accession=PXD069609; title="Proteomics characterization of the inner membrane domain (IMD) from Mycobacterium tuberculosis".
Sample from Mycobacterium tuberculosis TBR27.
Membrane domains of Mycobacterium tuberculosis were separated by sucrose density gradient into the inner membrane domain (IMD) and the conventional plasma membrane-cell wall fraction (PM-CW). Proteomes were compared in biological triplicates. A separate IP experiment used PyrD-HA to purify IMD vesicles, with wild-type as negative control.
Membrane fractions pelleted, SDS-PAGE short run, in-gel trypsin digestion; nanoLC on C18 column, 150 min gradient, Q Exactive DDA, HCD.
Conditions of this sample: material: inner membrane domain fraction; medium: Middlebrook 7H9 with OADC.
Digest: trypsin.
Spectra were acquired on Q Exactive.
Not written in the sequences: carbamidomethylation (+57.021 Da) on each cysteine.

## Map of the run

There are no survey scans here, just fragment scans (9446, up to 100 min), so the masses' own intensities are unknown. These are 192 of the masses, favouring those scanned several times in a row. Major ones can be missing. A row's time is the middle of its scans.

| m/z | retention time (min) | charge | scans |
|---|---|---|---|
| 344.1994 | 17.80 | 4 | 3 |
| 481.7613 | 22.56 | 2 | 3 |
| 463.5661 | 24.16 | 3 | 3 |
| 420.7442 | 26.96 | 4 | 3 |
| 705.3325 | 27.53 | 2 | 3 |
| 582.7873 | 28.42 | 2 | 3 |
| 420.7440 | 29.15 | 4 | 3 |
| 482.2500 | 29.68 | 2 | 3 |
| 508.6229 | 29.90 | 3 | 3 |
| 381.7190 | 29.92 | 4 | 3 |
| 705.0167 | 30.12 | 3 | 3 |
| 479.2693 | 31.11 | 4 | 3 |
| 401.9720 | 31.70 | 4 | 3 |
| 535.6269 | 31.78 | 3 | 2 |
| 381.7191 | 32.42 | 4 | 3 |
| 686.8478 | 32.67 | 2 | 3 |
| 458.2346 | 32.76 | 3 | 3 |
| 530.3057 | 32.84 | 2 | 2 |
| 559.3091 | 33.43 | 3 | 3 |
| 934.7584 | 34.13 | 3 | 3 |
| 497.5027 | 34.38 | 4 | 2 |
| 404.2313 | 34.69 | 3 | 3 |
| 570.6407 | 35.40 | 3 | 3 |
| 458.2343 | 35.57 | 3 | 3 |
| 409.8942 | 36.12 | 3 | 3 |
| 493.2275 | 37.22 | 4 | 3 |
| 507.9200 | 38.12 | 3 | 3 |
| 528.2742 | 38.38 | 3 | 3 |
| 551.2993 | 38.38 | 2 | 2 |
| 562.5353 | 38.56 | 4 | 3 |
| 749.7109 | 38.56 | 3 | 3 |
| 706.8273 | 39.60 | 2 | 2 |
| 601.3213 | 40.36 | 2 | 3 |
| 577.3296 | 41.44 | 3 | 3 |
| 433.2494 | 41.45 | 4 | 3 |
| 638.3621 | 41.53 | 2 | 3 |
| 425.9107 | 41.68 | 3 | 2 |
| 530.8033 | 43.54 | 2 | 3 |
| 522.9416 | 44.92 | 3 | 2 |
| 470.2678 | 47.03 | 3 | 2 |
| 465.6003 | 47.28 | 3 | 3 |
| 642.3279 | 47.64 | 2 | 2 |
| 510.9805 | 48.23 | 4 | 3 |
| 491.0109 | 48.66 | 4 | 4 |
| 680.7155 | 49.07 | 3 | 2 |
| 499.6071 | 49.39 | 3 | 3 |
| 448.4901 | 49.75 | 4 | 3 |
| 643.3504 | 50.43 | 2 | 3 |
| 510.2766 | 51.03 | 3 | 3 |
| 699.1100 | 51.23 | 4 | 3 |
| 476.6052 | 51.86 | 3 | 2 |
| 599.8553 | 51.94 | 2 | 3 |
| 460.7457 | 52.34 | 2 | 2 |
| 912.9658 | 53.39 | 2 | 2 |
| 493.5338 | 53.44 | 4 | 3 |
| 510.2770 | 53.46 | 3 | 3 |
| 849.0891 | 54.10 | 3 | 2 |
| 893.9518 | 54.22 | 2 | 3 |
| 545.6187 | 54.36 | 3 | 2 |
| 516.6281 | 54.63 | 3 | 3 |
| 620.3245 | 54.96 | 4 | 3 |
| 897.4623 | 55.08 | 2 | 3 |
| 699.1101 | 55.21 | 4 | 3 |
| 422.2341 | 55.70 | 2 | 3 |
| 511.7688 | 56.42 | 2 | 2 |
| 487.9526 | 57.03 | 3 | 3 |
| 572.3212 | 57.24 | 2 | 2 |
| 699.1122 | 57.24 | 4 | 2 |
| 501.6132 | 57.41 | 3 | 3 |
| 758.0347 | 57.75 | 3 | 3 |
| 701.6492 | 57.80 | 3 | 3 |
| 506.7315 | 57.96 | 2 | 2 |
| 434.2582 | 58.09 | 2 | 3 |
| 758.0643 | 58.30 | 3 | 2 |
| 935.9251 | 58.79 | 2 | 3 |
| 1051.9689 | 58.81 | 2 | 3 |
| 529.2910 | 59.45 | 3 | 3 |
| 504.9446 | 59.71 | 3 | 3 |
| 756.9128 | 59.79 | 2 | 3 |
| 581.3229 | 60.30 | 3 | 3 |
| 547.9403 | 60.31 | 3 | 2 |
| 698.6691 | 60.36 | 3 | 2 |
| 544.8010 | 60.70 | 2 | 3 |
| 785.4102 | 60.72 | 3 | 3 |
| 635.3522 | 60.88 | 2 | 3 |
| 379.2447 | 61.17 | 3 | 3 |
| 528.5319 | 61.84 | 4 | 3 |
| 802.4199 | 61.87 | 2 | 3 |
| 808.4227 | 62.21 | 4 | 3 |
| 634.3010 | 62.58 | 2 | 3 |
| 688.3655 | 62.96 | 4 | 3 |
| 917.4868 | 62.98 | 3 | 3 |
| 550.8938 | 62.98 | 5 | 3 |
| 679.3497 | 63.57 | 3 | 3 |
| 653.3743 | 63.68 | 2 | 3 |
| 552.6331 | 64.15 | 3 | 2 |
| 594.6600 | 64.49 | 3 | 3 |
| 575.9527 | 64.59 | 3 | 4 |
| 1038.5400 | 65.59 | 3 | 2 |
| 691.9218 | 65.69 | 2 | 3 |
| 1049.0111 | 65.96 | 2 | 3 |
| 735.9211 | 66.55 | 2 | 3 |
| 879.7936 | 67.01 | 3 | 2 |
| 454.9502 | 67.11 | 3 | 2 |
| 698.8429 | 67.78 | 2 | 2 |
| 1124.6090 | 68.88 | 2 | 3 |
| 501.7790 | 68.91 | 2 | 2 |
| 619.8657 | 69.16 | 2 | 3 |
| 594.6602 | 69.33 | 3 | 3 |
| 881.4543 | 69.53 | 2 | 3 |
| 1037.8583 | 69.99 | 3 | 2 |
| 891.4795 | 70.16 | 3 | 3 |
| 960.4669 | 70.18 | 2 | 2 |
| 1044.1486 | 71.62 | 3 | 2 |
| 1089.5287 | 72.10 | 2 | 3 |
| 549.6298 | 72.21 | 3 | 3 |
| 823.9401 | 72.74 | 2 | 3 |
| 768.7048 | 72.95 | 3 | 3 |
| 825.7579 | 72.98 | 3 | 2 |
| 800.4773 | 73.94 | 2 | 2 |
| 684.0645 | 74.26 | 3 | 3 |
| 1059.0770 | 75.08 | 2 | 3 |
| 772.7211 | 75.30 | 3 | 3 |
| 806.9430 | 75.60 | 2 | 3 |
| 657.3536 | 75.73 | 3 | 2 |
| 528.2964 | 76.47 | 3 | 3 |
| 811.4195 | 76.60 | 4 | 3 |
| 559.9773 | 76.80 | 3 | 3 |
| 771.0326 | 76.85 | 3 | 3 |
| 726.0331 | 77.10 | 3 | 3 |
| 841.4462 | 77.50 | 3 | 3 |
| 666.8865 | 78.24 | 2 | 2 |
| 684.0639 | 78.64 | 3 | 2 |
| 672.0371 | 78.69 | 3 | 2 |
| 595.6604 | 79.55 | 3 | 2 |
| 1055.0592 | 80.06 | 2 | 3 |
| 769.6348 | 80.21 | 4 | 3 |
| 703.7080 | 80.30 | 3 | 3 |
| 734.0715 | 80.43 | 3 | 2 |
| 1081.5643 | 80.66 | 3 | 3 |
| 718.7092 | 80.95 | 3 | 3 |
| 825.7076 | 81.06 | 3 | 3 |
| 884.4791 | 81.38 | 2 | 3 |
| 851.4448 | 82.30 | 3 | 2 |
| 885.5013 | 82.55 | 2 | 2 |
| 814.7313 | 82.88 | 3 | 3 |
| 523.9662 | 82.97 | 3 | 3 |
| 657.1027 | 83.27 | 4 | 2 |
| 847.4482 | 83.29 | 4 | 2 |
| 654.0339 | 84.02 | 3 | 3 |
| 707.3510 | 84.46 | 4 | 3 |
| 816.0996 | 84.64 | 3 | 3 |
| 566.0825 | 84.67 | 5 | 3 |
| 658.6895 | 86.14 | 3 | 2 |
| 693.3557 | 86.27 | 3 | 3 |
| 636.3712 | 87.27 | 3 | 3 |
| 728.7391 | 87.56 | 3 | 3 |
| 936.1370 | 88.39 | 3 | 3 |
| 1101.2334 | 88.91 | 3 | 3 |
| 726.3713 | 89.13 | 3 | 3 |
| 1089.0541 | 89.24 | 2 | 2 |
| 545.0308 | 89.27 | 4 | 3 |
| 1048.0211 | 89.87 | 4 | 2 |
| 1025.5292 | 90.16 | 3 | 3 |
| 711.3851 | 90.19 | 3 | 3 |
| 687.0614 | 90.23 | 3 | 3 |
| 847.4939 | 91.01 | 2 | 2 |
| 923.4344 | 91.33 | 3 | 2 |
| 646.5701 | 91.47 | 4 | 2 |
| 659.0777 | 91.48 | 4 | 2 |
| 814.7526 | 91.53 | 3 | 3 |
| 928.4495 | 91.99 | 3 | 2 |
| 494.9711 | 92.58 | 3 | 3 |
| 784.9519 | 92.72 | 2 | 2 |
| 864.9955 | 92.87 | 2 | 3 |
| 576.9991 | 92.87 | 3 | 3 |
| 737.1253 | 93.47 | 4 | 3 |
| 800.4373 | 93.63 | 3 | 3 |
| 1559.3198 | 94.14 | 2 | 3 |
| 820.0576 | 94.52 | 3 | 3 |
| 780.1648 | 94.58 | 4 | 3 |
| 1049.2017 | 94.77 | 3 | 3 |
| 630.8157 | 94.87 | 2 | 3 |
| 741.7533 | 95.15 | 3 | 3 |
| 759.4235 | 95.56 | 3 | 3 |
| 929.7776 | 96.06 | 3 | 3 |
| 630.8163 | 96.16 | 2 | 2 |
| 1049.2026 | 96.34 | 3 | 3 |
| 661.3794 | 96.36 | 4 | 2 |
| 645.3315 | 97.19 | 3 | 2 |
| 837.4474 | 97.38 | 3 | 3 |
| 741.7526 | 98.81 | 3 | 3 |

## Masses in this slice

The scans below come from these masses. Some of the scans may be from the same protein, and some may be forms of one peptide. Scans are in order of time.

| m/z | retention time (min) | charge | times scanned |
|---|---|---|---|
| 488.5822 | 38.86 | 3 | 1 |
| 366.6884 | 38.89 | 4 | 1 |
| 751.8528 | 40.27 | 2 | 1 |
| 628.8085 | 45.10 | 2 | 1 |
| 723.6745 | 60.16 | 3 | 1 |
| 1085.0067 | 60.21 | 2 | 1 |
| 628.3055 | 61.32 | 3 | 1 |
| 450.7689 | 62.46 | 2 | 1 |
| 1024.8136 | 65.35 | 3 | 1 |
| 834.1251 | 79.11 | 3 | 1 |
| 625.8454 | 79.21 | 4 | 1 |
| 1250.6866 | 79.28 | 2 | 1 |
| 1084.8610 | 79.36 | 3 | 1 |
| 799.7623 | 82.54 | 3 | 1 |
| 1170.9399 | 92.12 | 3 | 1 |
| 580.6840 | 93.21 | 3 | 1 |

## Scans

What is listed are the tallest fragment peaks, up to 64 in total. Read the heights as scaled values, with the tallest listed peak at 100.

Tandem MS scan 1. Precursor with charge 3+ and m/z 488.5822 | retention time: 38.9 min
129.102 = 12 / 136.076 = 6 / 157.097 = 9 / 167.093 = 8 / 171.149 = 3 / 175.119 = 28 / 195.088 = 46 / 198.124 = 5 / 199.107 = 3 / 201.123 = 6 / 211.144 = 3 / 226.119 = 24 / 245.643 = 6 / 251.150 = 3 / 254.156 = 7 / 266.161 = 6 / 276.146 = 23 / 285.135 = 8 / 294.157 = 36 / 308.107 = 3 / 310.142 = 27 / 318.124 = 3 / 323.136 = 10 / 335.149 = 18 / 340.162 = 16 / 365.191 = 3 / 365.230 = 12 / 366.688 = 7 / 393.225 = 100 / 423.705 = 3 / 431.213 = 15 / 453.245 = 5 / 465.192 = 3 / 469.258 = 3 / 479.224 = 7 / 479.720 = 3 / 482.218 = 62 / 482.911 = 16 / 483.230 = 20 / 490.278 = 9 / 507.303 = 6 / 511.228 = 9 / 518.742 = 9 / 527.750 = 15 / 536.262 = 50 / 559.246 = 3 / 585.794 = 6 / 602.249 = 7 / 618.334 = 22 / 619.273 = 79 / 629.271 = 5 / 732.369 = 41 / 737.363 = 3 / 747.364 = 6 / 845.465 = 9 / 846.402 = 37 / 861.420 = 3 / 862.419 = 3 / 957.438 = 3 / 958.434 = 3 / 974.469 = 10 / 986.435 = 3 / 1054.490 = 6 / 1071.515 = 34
Ions assigned:
y1 +R	175.119
y2 +C	335.149
y3 +F	482.218
y4 +H	619.273
y4++	310.142
y6 +NL	846.402
y6++	423.705
y7 +Q	974.469
y8 +P	1071.515
y8++	536.262
y9++ +V	585.794
b2 +HG	195.088
b3 +V	294.157
b4 +V	393.225
b5 +P	490.278
b5++	245.643
b6 +Q	618.334
b8 +NL	845.465
y2-NH3	318.124
y3-NH3	465.192
y4-NH3	602.249
y7-NH3	957.438
y7-NH3++	479.224
y8-NH3	1054.490
y8-NH3++	527.750
b3-H2O	276.146
a2	167.093
a3	266.161
a4	365.230
p-NH3+++	482.911
p++	732.369
internal-GV-CO	129.102
internal-GV	157.097
internal-PQ-CO	198.124
internal-PQ	226.119
internal-LH	251.150
internal-HF	285.135
internal-FC	308.107
internal-PQN	340.162
internal-NLH	365.191
internal-PQNL	453.245
internal-PQNLHF	737.363
y7-NH3++ iso1	479.720
y3 iso1	483.230
y7-NH3 iso1	958.434
Call: HGVVPQNLHFCR
Conf.: confident
From: Mycolipanoate synthase (msl3, A0A089QRB9)

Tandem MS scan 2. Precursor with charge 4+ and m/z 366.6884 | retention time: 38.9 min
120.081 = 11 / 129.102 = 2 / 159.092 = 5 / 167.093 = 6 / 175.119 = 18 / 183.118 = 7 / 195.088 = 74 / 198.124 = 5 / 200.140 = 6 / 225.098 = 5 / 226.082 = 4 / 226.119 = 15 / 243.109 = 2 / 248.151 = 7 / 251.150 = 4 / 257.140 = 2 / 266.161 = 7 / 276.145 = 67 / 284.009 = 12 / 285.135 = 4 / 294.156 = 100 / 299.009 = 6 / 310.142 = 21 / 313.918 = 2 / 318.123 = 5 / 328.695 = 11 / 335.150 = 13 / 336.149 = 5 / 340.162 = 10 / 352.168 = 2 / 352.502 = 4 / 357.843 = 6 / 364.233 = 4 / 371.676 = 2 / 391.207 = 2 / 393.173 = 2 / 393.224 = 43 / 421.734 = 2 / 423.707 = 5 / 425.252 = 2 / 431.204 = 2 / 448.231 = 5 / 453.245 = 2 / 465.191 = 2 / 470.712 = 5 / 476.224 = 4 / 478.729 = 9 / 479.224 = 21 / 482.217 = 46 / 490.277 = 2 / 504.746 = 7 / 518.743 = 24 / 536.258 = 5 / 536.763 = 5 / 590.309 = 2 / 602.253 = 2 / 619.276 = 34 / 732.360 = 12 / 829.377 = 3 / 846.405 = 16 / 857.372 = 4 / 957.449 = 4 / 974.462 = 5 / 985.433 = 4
Same neutral mass as scan 1, in a different charge state and at about the same time. Shared peaks include that scan's y2, y3, y4, y4++, y6, y6++, y7 and y8++.
Ions assigned:
y1 +R	175.119
y2 +C	335.150
y3 +F	482.217
y4 +H	619.276
y4++	310.142
y6 +NL	846.405
y6++	423.707
y7 +Q	974.462
y8++ +P	536.258
y8+++	357.843
b2 +HG	195.088
b3 +V	294.156
b4 +V	393.224
b5 +P	490.277
y2-NH3	318.123
y3-NH3	465.191
y4-NH3	602.253
y6-NH3	829.377
y7-NH3++	479.224
b3-H2O	276.145
a2	167.093
a3	266.161
p++	732.360
internal-PQ-CO	198.124
internal-PQ	226.119
internal-QN	243.109
internal-LH	251.150
internal-HF-CO	257.140
internal-HF	285.135
internal-PQN	340.162
internal-PQNL	453.245
internal-PQNLH	590.309
imm. F	120.081
y2 iso1	336.149
y8++ iso1	536.763
Call: HGVVPQNLHFCR
Conf.: confident
From: Mycolipanoate synthase (msl3, A0A089QRB9)

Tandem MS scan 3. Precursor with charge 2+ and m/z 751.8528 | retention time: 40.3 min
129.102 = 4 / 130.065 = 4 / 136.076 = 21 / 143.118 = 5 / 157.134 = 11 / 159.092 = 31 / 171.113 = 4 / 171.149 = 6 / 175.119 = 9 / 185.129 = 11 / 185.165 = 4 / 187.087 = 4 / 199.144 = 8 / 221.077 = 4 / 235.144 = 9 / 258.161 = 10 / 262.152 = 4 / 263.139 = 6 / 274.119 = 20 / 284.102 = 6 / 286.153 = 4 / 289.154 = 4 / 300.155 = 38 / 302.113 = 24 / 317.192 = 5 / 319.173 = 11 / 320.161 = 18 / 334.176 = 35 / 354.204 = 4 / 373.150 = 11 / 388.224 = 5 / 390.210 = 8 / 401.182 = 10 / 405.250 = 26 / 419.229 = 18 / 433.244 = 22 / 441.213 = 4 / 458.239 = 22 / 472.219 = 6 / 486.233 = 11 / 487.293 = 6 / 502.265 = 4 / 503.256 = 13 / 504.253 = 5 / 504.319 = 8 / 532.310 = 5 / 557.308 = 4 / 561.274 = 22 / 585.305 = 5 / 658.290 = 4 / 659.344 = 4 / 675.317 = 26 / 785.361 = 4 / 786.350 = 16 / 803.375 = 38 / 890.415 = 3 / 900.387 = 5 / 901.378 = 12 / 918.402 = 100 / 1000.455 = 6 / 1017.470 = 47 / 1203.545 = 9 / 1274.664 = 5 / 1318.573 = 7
Ions assigned:
y1 +R	175.119
y2 +S	262.152
y3 +G	319.173
y4 +A	390.210
y5 +N	504.253
y6 +G	561.274
y7 +N	675.317
y8 +Q	803.375
y9 +D	918.402
y10 +V	1017.470
y11 +W	1203.545
y12 +D	1318.573
b2 +LA	185.129
b3 +D	300.155
b4 +W	486.233
b5 +V	585.305
y7-NH3	658.290
y8-H2O	785.361
y8-NH3	786.350
y9-H2O	900.387
y9-NH3	901.378
a2	157.134
a4	458.239
a5	557.308
internal-WV-CO	258.161
internal-DW-CO	274.119
internal-WV	286.153
internal-DW	302.113
internal-ADW	373.150
internal-DWV	401.182
internal-ADWV	472.219
imm. W	159.092
Call: LADWVDQNGNAGSR
Conf.: confident
From: Mycolipanoate synthase (msl3, A0A089QRB9)

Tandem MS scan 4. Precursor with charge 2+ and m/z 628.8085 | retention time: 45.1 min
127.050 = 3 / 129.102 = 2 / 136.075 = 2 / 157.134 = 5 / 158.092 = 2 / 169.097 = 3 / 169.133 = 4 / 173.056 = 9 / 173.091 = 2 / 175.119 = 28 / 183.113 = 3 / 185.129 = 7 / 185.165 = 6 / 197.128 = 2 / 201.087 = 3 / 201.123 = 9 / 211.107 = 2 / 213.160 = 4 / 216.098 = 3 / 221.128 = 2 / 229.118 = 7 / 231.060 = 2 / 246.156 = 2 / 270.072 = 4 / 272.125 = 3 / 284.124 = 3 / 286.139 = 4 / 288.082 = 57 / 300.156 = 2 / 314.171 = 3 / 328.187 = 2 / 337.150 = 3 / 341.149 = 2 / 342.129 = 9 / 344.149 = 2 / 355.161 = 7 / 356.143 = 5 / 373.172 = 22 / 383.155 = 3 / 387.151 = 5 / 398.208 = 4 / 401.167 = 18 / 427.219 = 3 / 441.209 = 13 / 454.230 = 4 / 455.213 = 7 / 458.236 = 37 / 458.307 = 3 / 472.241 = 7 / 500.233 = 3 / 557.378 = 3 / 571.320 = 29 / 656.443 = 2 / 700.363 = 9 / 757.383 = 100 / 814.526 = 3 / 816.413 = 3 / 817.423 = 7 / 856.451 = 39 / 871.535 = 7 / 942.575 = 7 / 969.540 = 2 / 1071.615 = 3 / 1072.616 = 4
Ions assigned:
y1 +R	175.119
y4 +PAD	458.236
y5 +I	571.320
y6 +E	700.363
y7 +G	757.383
y8 +V	856.451
y9 +L	969.540
b2 +GD	173.056
b3 +D	288.082
b4 +L	401.167
b5 +V	500.233
y1-NH3	158.092
y4-NH3	441.209
b3-H2O	270.072
b4-H2O	383.155
a4	373.172
a5	472.241
internal-PA	169.097
internal-LV-CO	185.165
internal-DL-CO	201.123
internal-LV	213.160
internal-DL	229.118
internal-DD	231.060
internal-PAD	284.124
internal-VGE	286.139
internal-GEI	300.156
internal-DLV	328.187
internal-DDL	344.149
Call: GDDLVGEIPADR
Conf.: confident
From: Mycolipanoate synthase (msl3, A0A089QRB9)
Probable second peptide in the scan: IAEAGGTVVLVAR [z=2] - b2 185.129, y2 246.156, b3 314.171, y4 458.307, y5 557.378, y6 656.443, y8 814.526, y9 871.535, y10 942.575, y11 1071.615

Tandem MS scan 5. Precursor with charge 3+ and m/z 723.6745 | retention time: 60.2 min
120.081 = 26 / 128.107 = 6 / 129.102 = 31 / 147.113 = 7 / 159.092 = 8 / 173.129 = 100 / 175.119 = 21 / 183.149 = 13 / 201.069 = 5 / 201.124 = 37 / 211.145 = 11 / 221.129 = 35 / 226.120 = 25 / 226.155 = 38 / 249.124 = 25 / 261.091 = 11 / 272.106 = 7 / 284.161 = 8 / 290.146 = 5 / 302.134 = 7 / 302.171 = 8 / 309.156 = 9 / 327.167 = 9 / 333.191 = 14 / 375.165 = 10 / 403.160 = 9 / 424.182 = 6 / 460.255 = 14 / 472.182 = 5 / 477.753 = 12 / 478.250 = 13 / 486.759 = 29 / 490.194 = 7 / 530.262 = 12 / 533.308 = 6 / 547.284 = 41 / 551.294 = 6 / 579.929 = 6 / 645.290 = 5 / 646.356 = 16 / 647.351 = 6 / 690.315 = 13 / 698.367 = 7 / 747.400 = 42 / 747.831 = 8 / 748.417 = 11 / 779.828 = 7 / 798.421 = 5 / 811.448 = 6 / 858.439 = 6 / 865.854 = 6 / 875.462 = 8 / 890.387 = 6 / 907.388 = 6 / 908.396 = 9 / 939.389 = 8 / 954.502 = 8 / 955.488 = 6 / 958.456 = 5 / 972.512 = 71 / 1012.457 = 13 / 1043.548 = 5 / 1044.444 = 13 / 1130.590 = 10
Ions assigned:
y1 +R	175.119
y2 +D	290.146
y4 +GI	460.255
y5 +S	547.284
y6 +V	646.356
y7 +T	747.400
y8 +Q	875.462
y9 +P	972.512
y9++	486.759
y10 +A	1043.548
y11 +S	1130.590
b9	908.396
y5-NH3	530.262
y8-NH3	858.439
y9-H2O	954.502
y9-NH3	955.488
y9-H2O++	477.753
y9-NH3++	478.250
b4-H2O	403.160
b5-H2O	490.194
b7-H2O	690.315
b9-H2O	890.387
internal-VT-CO	173.129
internal-VT	201.124
internal-PQ	226.120
internal-TEA	302.134
internal-PQT-H2O	309.156
internal-PQT	327.167
imm. F	120.081
y6 iso1	647.351
Call: ESGFSVTEAMSAPQTVSGIDR
Conf.: confident
From: Mycolipanoate synthase (msl3, A0A089QRB9)

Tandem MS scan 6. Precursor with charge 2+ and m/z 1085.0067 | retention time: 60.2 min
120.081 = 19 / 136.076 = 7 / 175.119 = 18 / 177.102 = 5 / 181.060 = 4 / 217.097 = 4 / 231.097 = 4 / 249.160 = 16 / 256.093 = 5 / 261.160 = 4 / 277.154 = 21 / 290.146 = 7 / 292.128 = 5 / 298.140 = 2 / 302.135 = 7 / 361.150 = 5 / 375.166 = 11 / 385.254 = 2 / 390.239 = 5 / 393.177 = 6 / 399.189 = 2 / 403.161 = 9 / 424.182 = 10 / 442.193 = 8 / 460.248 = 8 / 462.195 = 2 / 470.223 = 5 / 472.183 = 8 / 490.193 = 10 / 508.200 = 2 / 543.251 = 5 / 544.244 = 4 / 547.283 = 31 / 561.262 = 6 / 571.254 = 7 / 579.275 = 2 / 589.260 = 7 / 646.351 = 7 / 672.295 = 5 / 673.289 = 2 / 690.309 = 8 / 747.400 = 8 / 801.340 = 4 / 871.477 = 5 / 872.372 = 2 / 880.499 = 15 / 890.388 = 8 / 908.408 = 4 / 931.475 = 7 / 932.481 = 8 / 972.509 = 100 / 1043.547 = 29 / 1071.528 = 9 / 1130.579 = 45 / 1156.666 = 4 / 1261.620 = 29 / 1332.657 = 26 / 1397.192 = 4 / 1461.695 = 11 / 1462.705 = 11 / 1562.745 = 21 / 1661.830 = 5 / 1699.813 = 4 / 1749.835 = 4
The same neutral mass as scan 5, at another charge and at about the same time. The peaks in common include that scan's y2, y4, y5, y6, y7, y9, y10 and y11.
Ions assigned:
y1 +R	175.119
y2 +D	290.146
y4 +GI	460.248
y5 +S	547.283
y6 +V	646.351
y7 +T	747.400
y9 +PQ	972.509
y10 +A	1043.547
y11 +S	1130.579
y12 +M	1261.620
y13 +A	1332.657
y14 +E	1461.695
y15 +T	1562.745
b5	508.200
b9	908.408
b3-H2O	256.093
b4-H2O	403.161
b5-H2O	490.193
b6-H2O	589.260
b7-H2O	690.309
b9-H2O	890.388
internal-TE	231.097
internal-SGF	292.128
internal-TEA	302.135
internal-AMSA	361.150
imm. F	120.081
y14 iso1	1462.705
Call: ESGFSVTEAMSAPQTVSGIDR
Conf.: confident
From: Mycolipanoate synthase (msl3, A0A089QRB9)

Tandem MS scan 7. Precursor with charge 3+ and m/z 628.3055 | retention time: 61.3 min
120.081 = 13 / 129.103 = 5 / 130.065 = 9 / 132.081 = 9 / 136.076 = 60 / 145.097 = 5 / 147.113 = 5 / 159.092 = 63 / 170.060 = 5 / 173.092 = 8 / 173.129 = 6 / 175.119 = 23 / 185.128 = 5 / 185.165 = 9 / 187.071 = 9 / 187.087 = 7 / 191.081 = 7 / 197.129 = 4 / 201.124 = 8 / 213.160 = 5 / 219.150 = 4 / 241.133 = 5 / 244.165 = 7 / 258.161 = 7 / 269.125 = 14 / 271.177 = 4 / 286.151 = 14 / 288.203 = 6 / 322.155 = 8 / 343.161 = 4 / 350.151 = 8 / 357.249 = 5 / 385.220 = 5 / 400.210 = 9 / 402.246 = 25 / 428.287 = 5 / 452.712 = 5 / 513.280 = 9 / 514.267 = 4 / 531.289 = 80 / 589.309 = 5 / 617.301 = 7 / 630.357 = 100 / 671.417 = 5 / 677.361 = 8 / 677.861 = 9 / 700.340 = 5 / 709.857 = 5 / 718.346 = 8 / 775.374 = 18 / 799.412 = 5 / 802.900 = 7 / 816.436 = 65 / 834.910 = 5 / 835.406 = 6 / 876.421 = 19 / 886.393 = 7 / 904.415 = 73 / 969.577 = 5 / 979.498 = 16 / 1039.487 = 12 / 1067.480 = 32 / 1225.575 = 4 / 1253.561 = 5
Ions assigned:
y1 +R	175.119
y2 +L	288.203
y3 +N	402.246
y4 +E	531.289
y5 +V	630.357
y6 +W	816.436
y7 +Y	979.498
b2 +ER	286.151
b5 +PSF	617.301
b6 +T	718.346
b7 +G	775.374
b8 +E	904.415
b8++	452.712
b9 +Y	1067.480
b10 +W	1253.561
y2-NH3	271.177
y3-NH3	385.220
y4-H2O	513.280
y4-NH3	514.267
y6-NH3++	400.210
b2-NH3	269.125
b6-H2O	700.340
a5	589.309
a8	876.421
a9	1039.487
a10	1225.575
internal-GE	187.071
internal-YW-CO	322.155
internal-VEN	343.161
internal-YW	350.151
imm. F	120.081
imm. Y	136.076
imm. W	159.092
Call: ERPSFTGEYWVENLR
Conf.: confident
From: Mycolipanoate synthase (msl3, A0A089QRB9)

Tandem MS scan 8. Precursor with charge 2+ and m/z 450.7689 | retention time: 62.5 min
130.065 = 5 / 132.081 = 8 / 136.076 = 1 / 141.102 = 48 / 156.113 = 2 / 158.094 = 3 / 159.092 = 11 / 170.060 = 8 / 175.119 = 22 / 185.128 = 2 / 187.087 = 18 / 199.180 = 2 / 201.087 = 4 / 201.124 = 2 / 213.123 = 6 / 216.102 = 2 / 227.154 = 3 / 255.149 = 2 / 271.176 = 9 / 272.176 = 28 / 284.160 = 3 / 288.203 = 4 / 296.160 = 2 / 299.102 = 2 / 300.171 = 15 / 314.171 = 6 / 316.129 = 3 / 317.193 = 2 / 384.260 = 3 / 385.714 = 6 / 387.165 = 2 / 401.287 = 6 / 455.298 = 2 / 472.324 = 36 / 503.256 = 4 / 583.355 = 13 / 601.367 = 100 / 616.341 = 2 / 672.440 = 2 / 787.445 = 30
Ions assigned:
y1 +R	175.119
y2 +L	288.203
y3 +L	401.287
y4 +A	472.324
y5 +E	601.367
y6 +W	787.445
b2 +LW	300.171
y1-NH3	158.094
y2-NH3	271.176
y3-NH3	384.260
y4-NH3	455.298
y5-H2O	583.355
y6-NH3++	385.714
a2	272.176
internal-AL	185.128
internal-EA	201.087
internal-EAL-H2O	296.160
internal-EAL	314.171
internal-WE	316.129
internal-WEA	387.165
imm. W	159.092
Call: LWEALLR
Conf.: confident
From: Mycolipanoate synthase (msl3, A0A089QRB9) (or a close relative)

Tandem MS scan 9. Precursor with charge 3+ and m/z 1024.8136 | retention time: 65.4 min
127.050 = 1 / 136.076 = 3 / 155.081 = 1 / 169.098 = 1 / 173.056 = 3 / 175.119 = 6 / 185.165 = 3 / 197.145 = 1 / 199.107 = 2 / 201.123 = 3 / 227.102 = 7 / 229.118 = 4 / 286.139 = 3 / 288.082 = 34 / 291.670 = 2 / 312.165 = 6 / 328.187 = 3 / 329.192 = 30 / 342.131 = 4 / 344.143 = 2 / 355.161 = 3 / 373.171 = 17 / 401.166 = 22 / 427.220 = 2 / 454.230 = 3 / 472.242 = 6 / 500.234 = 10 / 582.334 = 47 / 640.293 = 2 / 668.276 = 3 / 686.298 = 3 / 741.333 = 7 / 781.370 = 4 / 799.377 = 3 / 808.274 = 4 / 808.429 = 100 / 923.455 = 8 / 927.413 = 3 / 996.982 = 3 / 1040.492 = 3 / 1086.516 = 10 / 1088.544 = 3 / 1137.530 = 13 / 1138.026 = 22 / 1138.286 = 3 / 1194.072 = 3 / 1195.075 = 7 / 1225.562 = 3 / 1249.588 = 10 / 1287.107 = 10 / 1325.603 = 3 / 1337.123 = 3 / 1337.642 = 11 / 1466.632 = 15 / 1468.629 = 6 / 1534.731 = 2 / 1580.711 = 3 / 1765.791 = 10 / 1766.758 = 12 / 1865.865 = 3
Against scan 4, the neutral mass is about 1815.82 Da heavier. Shared peaks include that scan's b2, b3, b4, b5 and y1.
Ions assigned:
y1 +R	175.119
y3 +PG	329.192
y6 +PGV	582.334
y6++	291.670
y8 +PE	808.429
y9 +D	923.455
y10 +Y	1086.516
y11 +Y	1249.588
y20++	1137.530
y21++ +I	1194.072
y23++ +GE	1287.107
b2 +GD	173.056
b3 +D	288.082
b4 +L	401.166
b5 +V	500.234
b7 +GE	686.298
b8 +I	799.377
y3-NH3	312.165
b8-H2O	781.370
a4	373.171
a5	472.242
internal-PG	155.081
internal-PA	169.098
internal-PE-CO	199.107
internal-DL-CO	201.123
internal-PE	227.102
internal-DL	229.118
internal-VGE	286.139
internal-DLV	328.187
internal-DPE	342.131
internal-DDL	344.143
internal-PADRWD	741.333
imm. Y	136.076
y20++ iso1	1138.026
Call: GDDLVGEIPADRWDANVYYDPEPGVPGR
Conf.: fairly confident
From: Mycolipanoate synthase (msl3, A0A089QRB9)

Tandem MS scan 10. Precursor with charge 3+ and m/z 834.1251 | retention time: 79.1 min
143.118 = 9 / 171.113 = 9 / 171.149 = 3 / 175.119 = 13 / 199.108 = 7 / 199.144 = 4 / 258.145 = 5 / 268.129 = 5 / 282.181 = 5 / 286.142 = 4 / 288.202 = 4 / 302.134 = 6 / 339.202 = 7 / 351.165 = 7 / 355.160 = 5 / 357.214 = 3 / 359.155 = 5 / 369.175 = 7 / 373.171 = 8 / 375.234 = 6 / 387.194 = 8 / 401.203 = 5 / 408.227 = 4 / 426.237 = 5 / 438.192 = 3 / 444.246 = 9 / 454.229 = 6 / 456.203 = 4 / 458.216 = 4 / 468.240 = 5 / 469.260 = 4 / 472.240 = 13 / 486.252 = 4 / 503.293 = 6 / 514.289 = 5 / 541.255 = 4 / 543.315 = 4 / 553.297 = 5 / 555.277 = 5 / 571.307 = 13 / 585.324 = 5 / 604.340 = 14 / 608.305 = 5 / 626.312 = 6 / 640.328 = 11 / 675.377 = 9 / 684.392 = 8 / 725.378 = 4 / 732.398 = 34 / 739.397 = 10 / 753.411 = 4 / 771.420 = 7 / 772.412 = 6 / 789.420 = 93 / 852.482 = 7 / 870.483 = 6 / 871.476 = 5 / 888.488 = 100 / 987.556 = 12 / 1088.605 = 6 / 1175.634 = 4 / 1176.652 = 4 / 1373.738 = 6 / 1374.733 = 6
Ions assigned:
y1 +R	175.119
y2 +I	288.202
y3 +S	375.234
y4 +Q	503.293
y5 +T	604.340
y6 +A	675.377
y7 +G	732.398
y8 +G	789.420
y9 +V	888.488
y10 +V	987.556
y11 +T	1088.605
y12 +S	1175.634
y14 +PT	1373.738
b2 +GI	171.113
b3 +S	258.145
b4 +D	373.171
b5 +V	472.240
b6 +V	571.307
b7 +L	684.392
b8 +S	771.420
b9 +V	870.483
b4-H2O	355.160
b5-H2O	454.229
b6-H2O	553.297
b8-H2O	753.411
b9-H2O	852.482
a2	143.118
a5	444.246
a6	543.315
internal-VV-CO	171.149
internal-PT	199.108
internal-VV	199.144
internal-SPT-H2O	268.129
internal-SPT	286.142
internal-SDV	302.134
internal-SVVA	357.214
internal-SDVV	401.203
internal-PTSTV	486.252
internal-PTSTVV	585.324
b8 iso1	772.412
b9 iso1	871.476
y12 iso1	1176.652
y14 iso1	1374.733
Call: GISDVVLSVVASPTSTVVGGATQSIR
Conf.: confident
From: Mycolipanoate synthase (msl3, A0A089QRB9)

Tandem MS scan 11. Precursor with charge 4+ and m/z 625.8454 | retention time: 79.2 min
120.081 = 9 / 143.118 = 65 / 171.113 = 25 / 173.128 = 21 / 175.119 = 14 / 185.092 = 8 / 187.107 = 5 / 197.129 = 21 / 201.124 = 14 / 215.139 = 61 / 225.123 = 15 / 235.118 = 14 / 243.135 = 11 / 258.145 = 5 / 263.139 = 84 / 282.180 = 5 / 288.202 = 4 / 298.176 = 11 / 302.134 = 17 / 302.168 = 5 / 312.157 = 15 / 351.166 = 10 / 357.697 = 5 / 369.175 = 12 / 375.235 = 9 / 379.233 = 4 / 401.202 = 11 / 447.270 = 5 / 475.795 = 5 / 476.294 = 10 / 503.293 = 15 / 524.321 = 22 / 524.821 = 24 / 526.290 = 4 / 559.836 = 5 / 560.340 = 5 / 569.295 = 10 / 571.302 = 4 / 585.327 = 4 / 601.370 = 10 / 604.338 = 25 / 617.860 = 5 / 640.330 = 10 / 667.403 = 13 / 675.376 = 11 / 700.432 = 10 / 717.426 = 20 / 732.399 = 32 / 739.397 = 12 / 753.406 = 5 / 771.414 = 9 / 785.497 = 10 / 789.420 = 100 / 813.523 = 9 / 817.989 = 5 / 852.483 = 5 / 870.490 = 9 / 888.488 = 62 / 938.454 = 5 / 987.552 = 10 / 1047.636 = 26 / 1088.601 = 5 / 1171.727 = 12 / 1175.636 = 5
The same neutral mass as scan 10, at another charge and at about the same time. Shared peaks include scan 10's y5, y6, y7, y8, y9, y10, y11 and y12.
Ions assigned:
y1 +R	175.119
y2 +I	288.202
y3 +S	375.235
y4 +Q	503.293
y5 +T	604.338
y6 +A	675.376
y7 +G	732.399
y8 +G	789.420
y9 +V	888.488
y10 +V	987.552
y11 +T	1088.601
y12 +S	1175.636
b2 +GI	171.113
b3 +S	258.145
b6 +DVV	571.302
b8 +LS	771.414
b9 +V	870.490
y7-H2O++	357.697
b8-H2O	753.406
b9-H2O	852.483
a2	143.118
internal-IS-CO	173.128
internal-SP	185.092
internal-SV	187.107
internal-IS	201.124
internal-SDV	302.134
internal-SDVV	401.202
internal-PTSTVV	585.327
Call: GISDVVLSVVASPTSTVVGGATQSIR
Conf.: confident
From: Mycolipanoate synthase (msl3, A0A089QRB9)

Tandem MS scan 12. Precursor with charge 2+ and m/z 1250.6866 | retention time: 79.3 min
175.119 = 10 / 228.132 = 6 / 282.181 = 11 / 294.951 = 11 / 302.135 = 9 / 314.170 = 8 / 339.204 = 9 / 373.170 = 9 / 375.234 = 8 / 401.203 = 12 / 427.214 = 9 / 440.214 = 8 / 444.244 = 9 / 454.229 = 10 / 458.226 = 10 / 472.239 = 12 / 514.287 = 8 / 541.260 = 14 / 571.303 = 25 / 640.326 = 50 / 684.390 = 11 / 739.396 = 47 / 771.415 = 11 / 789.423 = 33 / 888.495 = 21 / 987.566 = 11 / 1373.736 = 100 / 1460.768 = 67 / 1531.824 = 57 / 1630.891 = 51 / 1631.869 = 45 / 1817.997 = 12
Same neutral mass as scan 10, at another charge and at about the same time. The peaks in common include scan 10's b7, b8, y1, y3, y8, y9, y10 and y14.
Ions assigned:
y1 +R	175.119
y3 +SI	375.234
y8	789.423
y9 +V	888.495
y10 +V	987.566
y14	1373.736
y15 +S	1460.768
y16 +A	1531.824
y17 +V	1630.891
b4	373.170
b5 +V	472.239
b6 +V	571.303
b7 +L	684.390
b8 +S	771.415
b5-H2O	454.229
a5	444.244
internal-SDV	302.135
internal-DVV	314.170
internal-SDVV	401.203
y17 iso1	1631.869
Call: GISDVVLSVVASPTSTVVGGATQSIR
Conf.: confident
From: Mycolipanoate synthase (msl3, A0A089QRB9)

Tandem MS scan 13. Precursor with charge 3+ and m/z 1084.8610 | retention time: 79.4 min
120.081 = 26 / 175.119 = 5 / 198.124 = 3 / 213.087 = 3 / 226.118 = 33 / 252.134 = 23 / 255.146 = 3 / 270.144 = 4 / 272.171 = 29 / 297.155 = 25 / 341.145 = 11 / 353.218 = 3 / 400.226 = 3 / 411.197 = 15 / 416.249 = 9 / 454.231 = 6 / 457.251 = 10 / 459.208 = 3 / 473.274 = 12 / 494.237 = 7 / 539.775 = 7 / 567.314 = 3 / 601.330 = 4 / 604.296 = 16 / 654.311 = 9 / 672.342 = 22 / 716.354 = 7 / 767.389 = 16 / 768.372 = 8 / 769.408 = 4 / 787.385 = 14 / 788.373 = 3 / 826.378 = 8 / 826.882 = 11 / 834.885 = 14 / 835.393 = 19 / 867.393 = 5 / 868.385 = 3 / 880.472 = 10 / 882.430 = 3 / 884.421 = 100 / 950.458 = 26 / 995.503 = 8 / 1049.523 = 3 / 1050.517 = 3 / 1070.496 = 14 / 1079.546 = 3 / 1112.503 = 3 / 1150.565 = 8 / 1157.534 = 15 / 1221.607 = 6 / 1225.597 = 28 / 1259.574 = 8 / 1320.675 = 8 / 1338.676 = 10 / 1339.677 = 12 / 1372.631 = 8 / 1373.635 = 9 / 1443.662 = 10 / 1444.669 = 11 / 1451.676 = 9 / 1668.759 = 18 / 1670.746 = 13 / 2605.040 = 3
Ions assigned:
y1 +R	175.119
y2 +P	272.171
y3 +Q	400.226
y4 +G	457.251
y6 +NT	672.342
y8 +PD	884.421
y9 +W	1070.496
y10 +S	1157.534
y12 +NT	1372.631
y13 +A	1443.662
y15 +PQ	1668.759
y15++	834.885
b4	454.231
b5 +L	567.314
b7 +AE	767.389
b8 +I	880.472
b9 +D	995.503
b11 +TE	1225.597
b12 +L	1338.676
y2-NH3	255.146
y8-NH3	867.393
y15-NH3++	826.378
b12-H2O	1320.675
internal-PQ-CO	198.124
internal-PD	213.087
internal-PQ	226.118
internal-PQA	297.155
internal-PDQ	341.145
internal-PQAN	411.197
internal-EIDT	459.208
internal-PDQLAE	654.311
imm. F	120.081
y15-NH3++ iso1	826.882
y15++ iso1	835.393
y8-NH3 iso1	868.385
b12 iso1	1339.677
y12 iso1	1373.635
y13 iso1	1444.669
Call: LPDQLAEIDTELFVPQANTSWPDNTGQPR
Conf.: confident
From: Mycolipanoate synthase (msl3, A0A089QRB9)

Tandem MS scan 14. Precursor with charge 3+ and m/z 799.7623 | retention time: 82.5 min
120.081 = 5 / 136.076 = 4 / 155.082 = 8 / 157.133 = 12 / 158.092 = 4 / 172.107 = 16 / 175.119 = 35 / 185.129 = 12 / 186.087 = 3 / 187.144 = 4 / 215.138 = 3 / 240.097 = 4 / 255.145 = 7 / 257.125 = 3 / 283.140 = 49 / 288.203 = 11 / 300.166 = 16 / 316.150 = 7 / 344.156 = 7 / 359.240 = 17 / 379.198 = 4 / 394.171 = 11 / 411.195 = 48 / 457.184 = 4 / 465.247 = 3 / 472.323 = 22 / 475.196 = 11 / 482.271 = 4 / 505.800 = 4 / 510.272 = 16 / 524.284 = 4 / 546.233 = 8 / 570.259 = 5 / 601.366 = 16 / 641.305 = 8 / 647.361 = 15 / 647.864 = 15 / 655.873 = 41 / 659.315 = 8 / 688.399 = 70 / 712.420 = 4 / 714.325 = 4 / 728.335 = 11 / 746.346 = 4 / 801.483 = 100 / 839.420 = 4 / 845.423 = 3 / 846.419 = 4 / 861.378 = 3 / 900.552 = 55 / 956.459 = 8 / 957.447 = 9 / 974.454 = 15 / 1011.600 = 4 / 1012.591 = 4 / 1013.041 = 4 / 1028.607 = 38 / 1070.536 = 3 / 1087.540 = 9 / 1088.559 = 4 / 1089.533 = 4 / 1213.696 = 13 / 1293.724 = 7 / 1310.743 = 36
Ions assigned:
y1 +R	175.119
y2 +I	288.203
y3 +A	359.240
y4 +L	472.323
y5 +E	601.366
y6 +S	688.399
y7 +L	801.483
y8 +V	900.552
y9 +Q	1028.607
y11 +GQ	1213.696
y12 +P	1310.743
y12++	655.873
y13++ +L	712.420
b2 +IA	185.129
b8	659.315
b9 +S	746.346
b10 +V	845.423
b11 +E	974.454
b12 +L	1087.540
y1-NH3	158.092
y9-H2O++	505.800
y12-NH3	1293.724
y12-NH3++	647.361
b8-H2O	641.305
b9-H2O	728.335
b11-H2O	956.459
a2	157.133
internal-PG	155.082
internal-GQ	186.087
internal-QQ	257.125
internal-PGQ	283.140
internal-SVE	316.150
internal-PGQQ	411.195
internal-PGQQV	510.272
y12-NH3++ iso1	647.864
b11-H2O iso1	957.447
b12 iso1	1088.559
Call: IAGSGAMASVELPGQQVLSELAIR
Conf.: confident
From: Mycolipanoate synthase (msl3, A0A089QRB9)

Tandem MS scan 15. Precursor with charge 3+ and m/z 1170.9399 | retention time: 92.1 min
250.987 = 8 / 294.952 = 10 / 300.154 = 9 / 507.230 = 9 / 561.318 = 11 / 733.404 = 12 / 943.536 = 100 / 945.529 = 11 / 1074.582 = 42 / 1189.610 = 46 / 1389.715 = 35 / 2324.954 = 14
Ions assigned:
y5	561.318
y7 +AT	733.404
y9 +PI	943.536
y10 +M	1074.582
y11 +D	1189.610
y13 +SL	1389.715
internal-GEL	300.154
Call: VFGELAPHPLLTYAVEQNAASLDMPIATLAAMR
Conf.: tentative
From: Mycolipanoate synthase (msl3, A0A089QRB9), if the peptide is right

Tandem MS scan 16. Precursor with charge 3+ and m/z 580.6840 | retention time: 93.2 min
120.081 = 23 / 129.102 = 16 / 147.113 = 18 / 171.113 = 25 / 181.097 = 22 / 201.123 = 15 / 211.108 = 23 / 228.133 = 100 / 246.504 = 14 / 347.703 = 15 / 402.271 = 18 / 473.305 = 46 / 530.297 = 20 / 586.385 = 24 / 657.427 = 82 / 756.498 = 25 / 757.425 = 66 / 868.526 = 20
Ions assigned:
y1 +K	147.113
y4 +AAL	402.271
y5 +A	473.305
y6 +L	586.385
y7 +A	657.427
y8 +V	756.498
b2 +VQ	228.133
b7	757.425
y1-H2O	129.102
b2-NH3	211.108
internal-AV	171.113
internal-PTIFA	530.297
imm. F	120.081
Call: VQPTIFAVQVALAAALK
Conf.: confident
From: Mycolipanoate synthase (msl3, A0A089QRB9)

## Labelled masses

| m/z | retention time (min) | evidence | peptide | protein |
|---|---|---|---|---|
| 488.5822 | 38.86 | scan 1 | HGVVPQNLHFCR | msl3 |
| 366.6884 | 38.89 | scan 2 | HGVVPQNLHFCR | msl3 |
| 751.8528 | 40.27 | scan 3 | LADWVDQNGNAGSR | msl3 |
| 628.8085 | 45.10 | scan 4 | GDDLVGEIPADR | msl3 |
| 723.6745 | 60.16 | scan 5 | ESGFSVTEAMSAPQTVSGIDR | msl3 |
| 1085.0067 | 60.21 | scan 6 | ESGFSVTEAMSAPQTVSGIDR | msl3 |
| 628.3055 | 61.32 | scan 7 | ERPSFTGEYWVENLR | msl3 |
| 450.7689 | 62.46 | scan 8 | LWEALLR | msl3 (or a close relative) |
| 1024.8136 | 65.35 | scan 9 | GDDLVGEIPADRWDANVYYDPEPGVPGR | msl3 |
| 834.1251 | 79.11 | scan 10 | GISDVVLSVVASPTSTVVGGATQSIR | msl3 |
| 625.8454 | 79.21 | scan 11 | GISDVVLSVVASPTSTVVGGATQSIR | msl3 |
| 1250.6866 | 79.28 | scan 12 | GISDVVLSVVASPTSTVVGGATQSIR | msl3 |
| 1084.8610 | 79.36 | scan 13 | LPDQLAEIDTELFVPQANTSWPDNTGQPR | msl3 |
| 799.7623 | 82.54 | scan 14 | IAGSGAMASVELPGQQVLSELAIR | msl3 |
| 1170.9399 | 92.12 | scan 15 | VFGELAPHPLLTYAVEQNAASLDMPIATLAAMR (uncertain) | msl3, if the peptide is right |
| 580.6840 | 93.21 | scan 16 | VQPTIFAVQVALAAALK | msl3 |

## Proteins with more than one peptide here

- Scans 1, 2, 3, 4, 5, 6, 7, 8, 9, 10, 11, 12, 13, 14 and 16: 11 peptides of Mycolipanoate synthase (msl3, A0A089QRB9). These scans cover residues 28-62, 368-408, 468-481, 576-613, 658-707 and 767-781 of its 2085 residues. 1 of the peptides could also come from a close relative. Scan 15 may belong here too.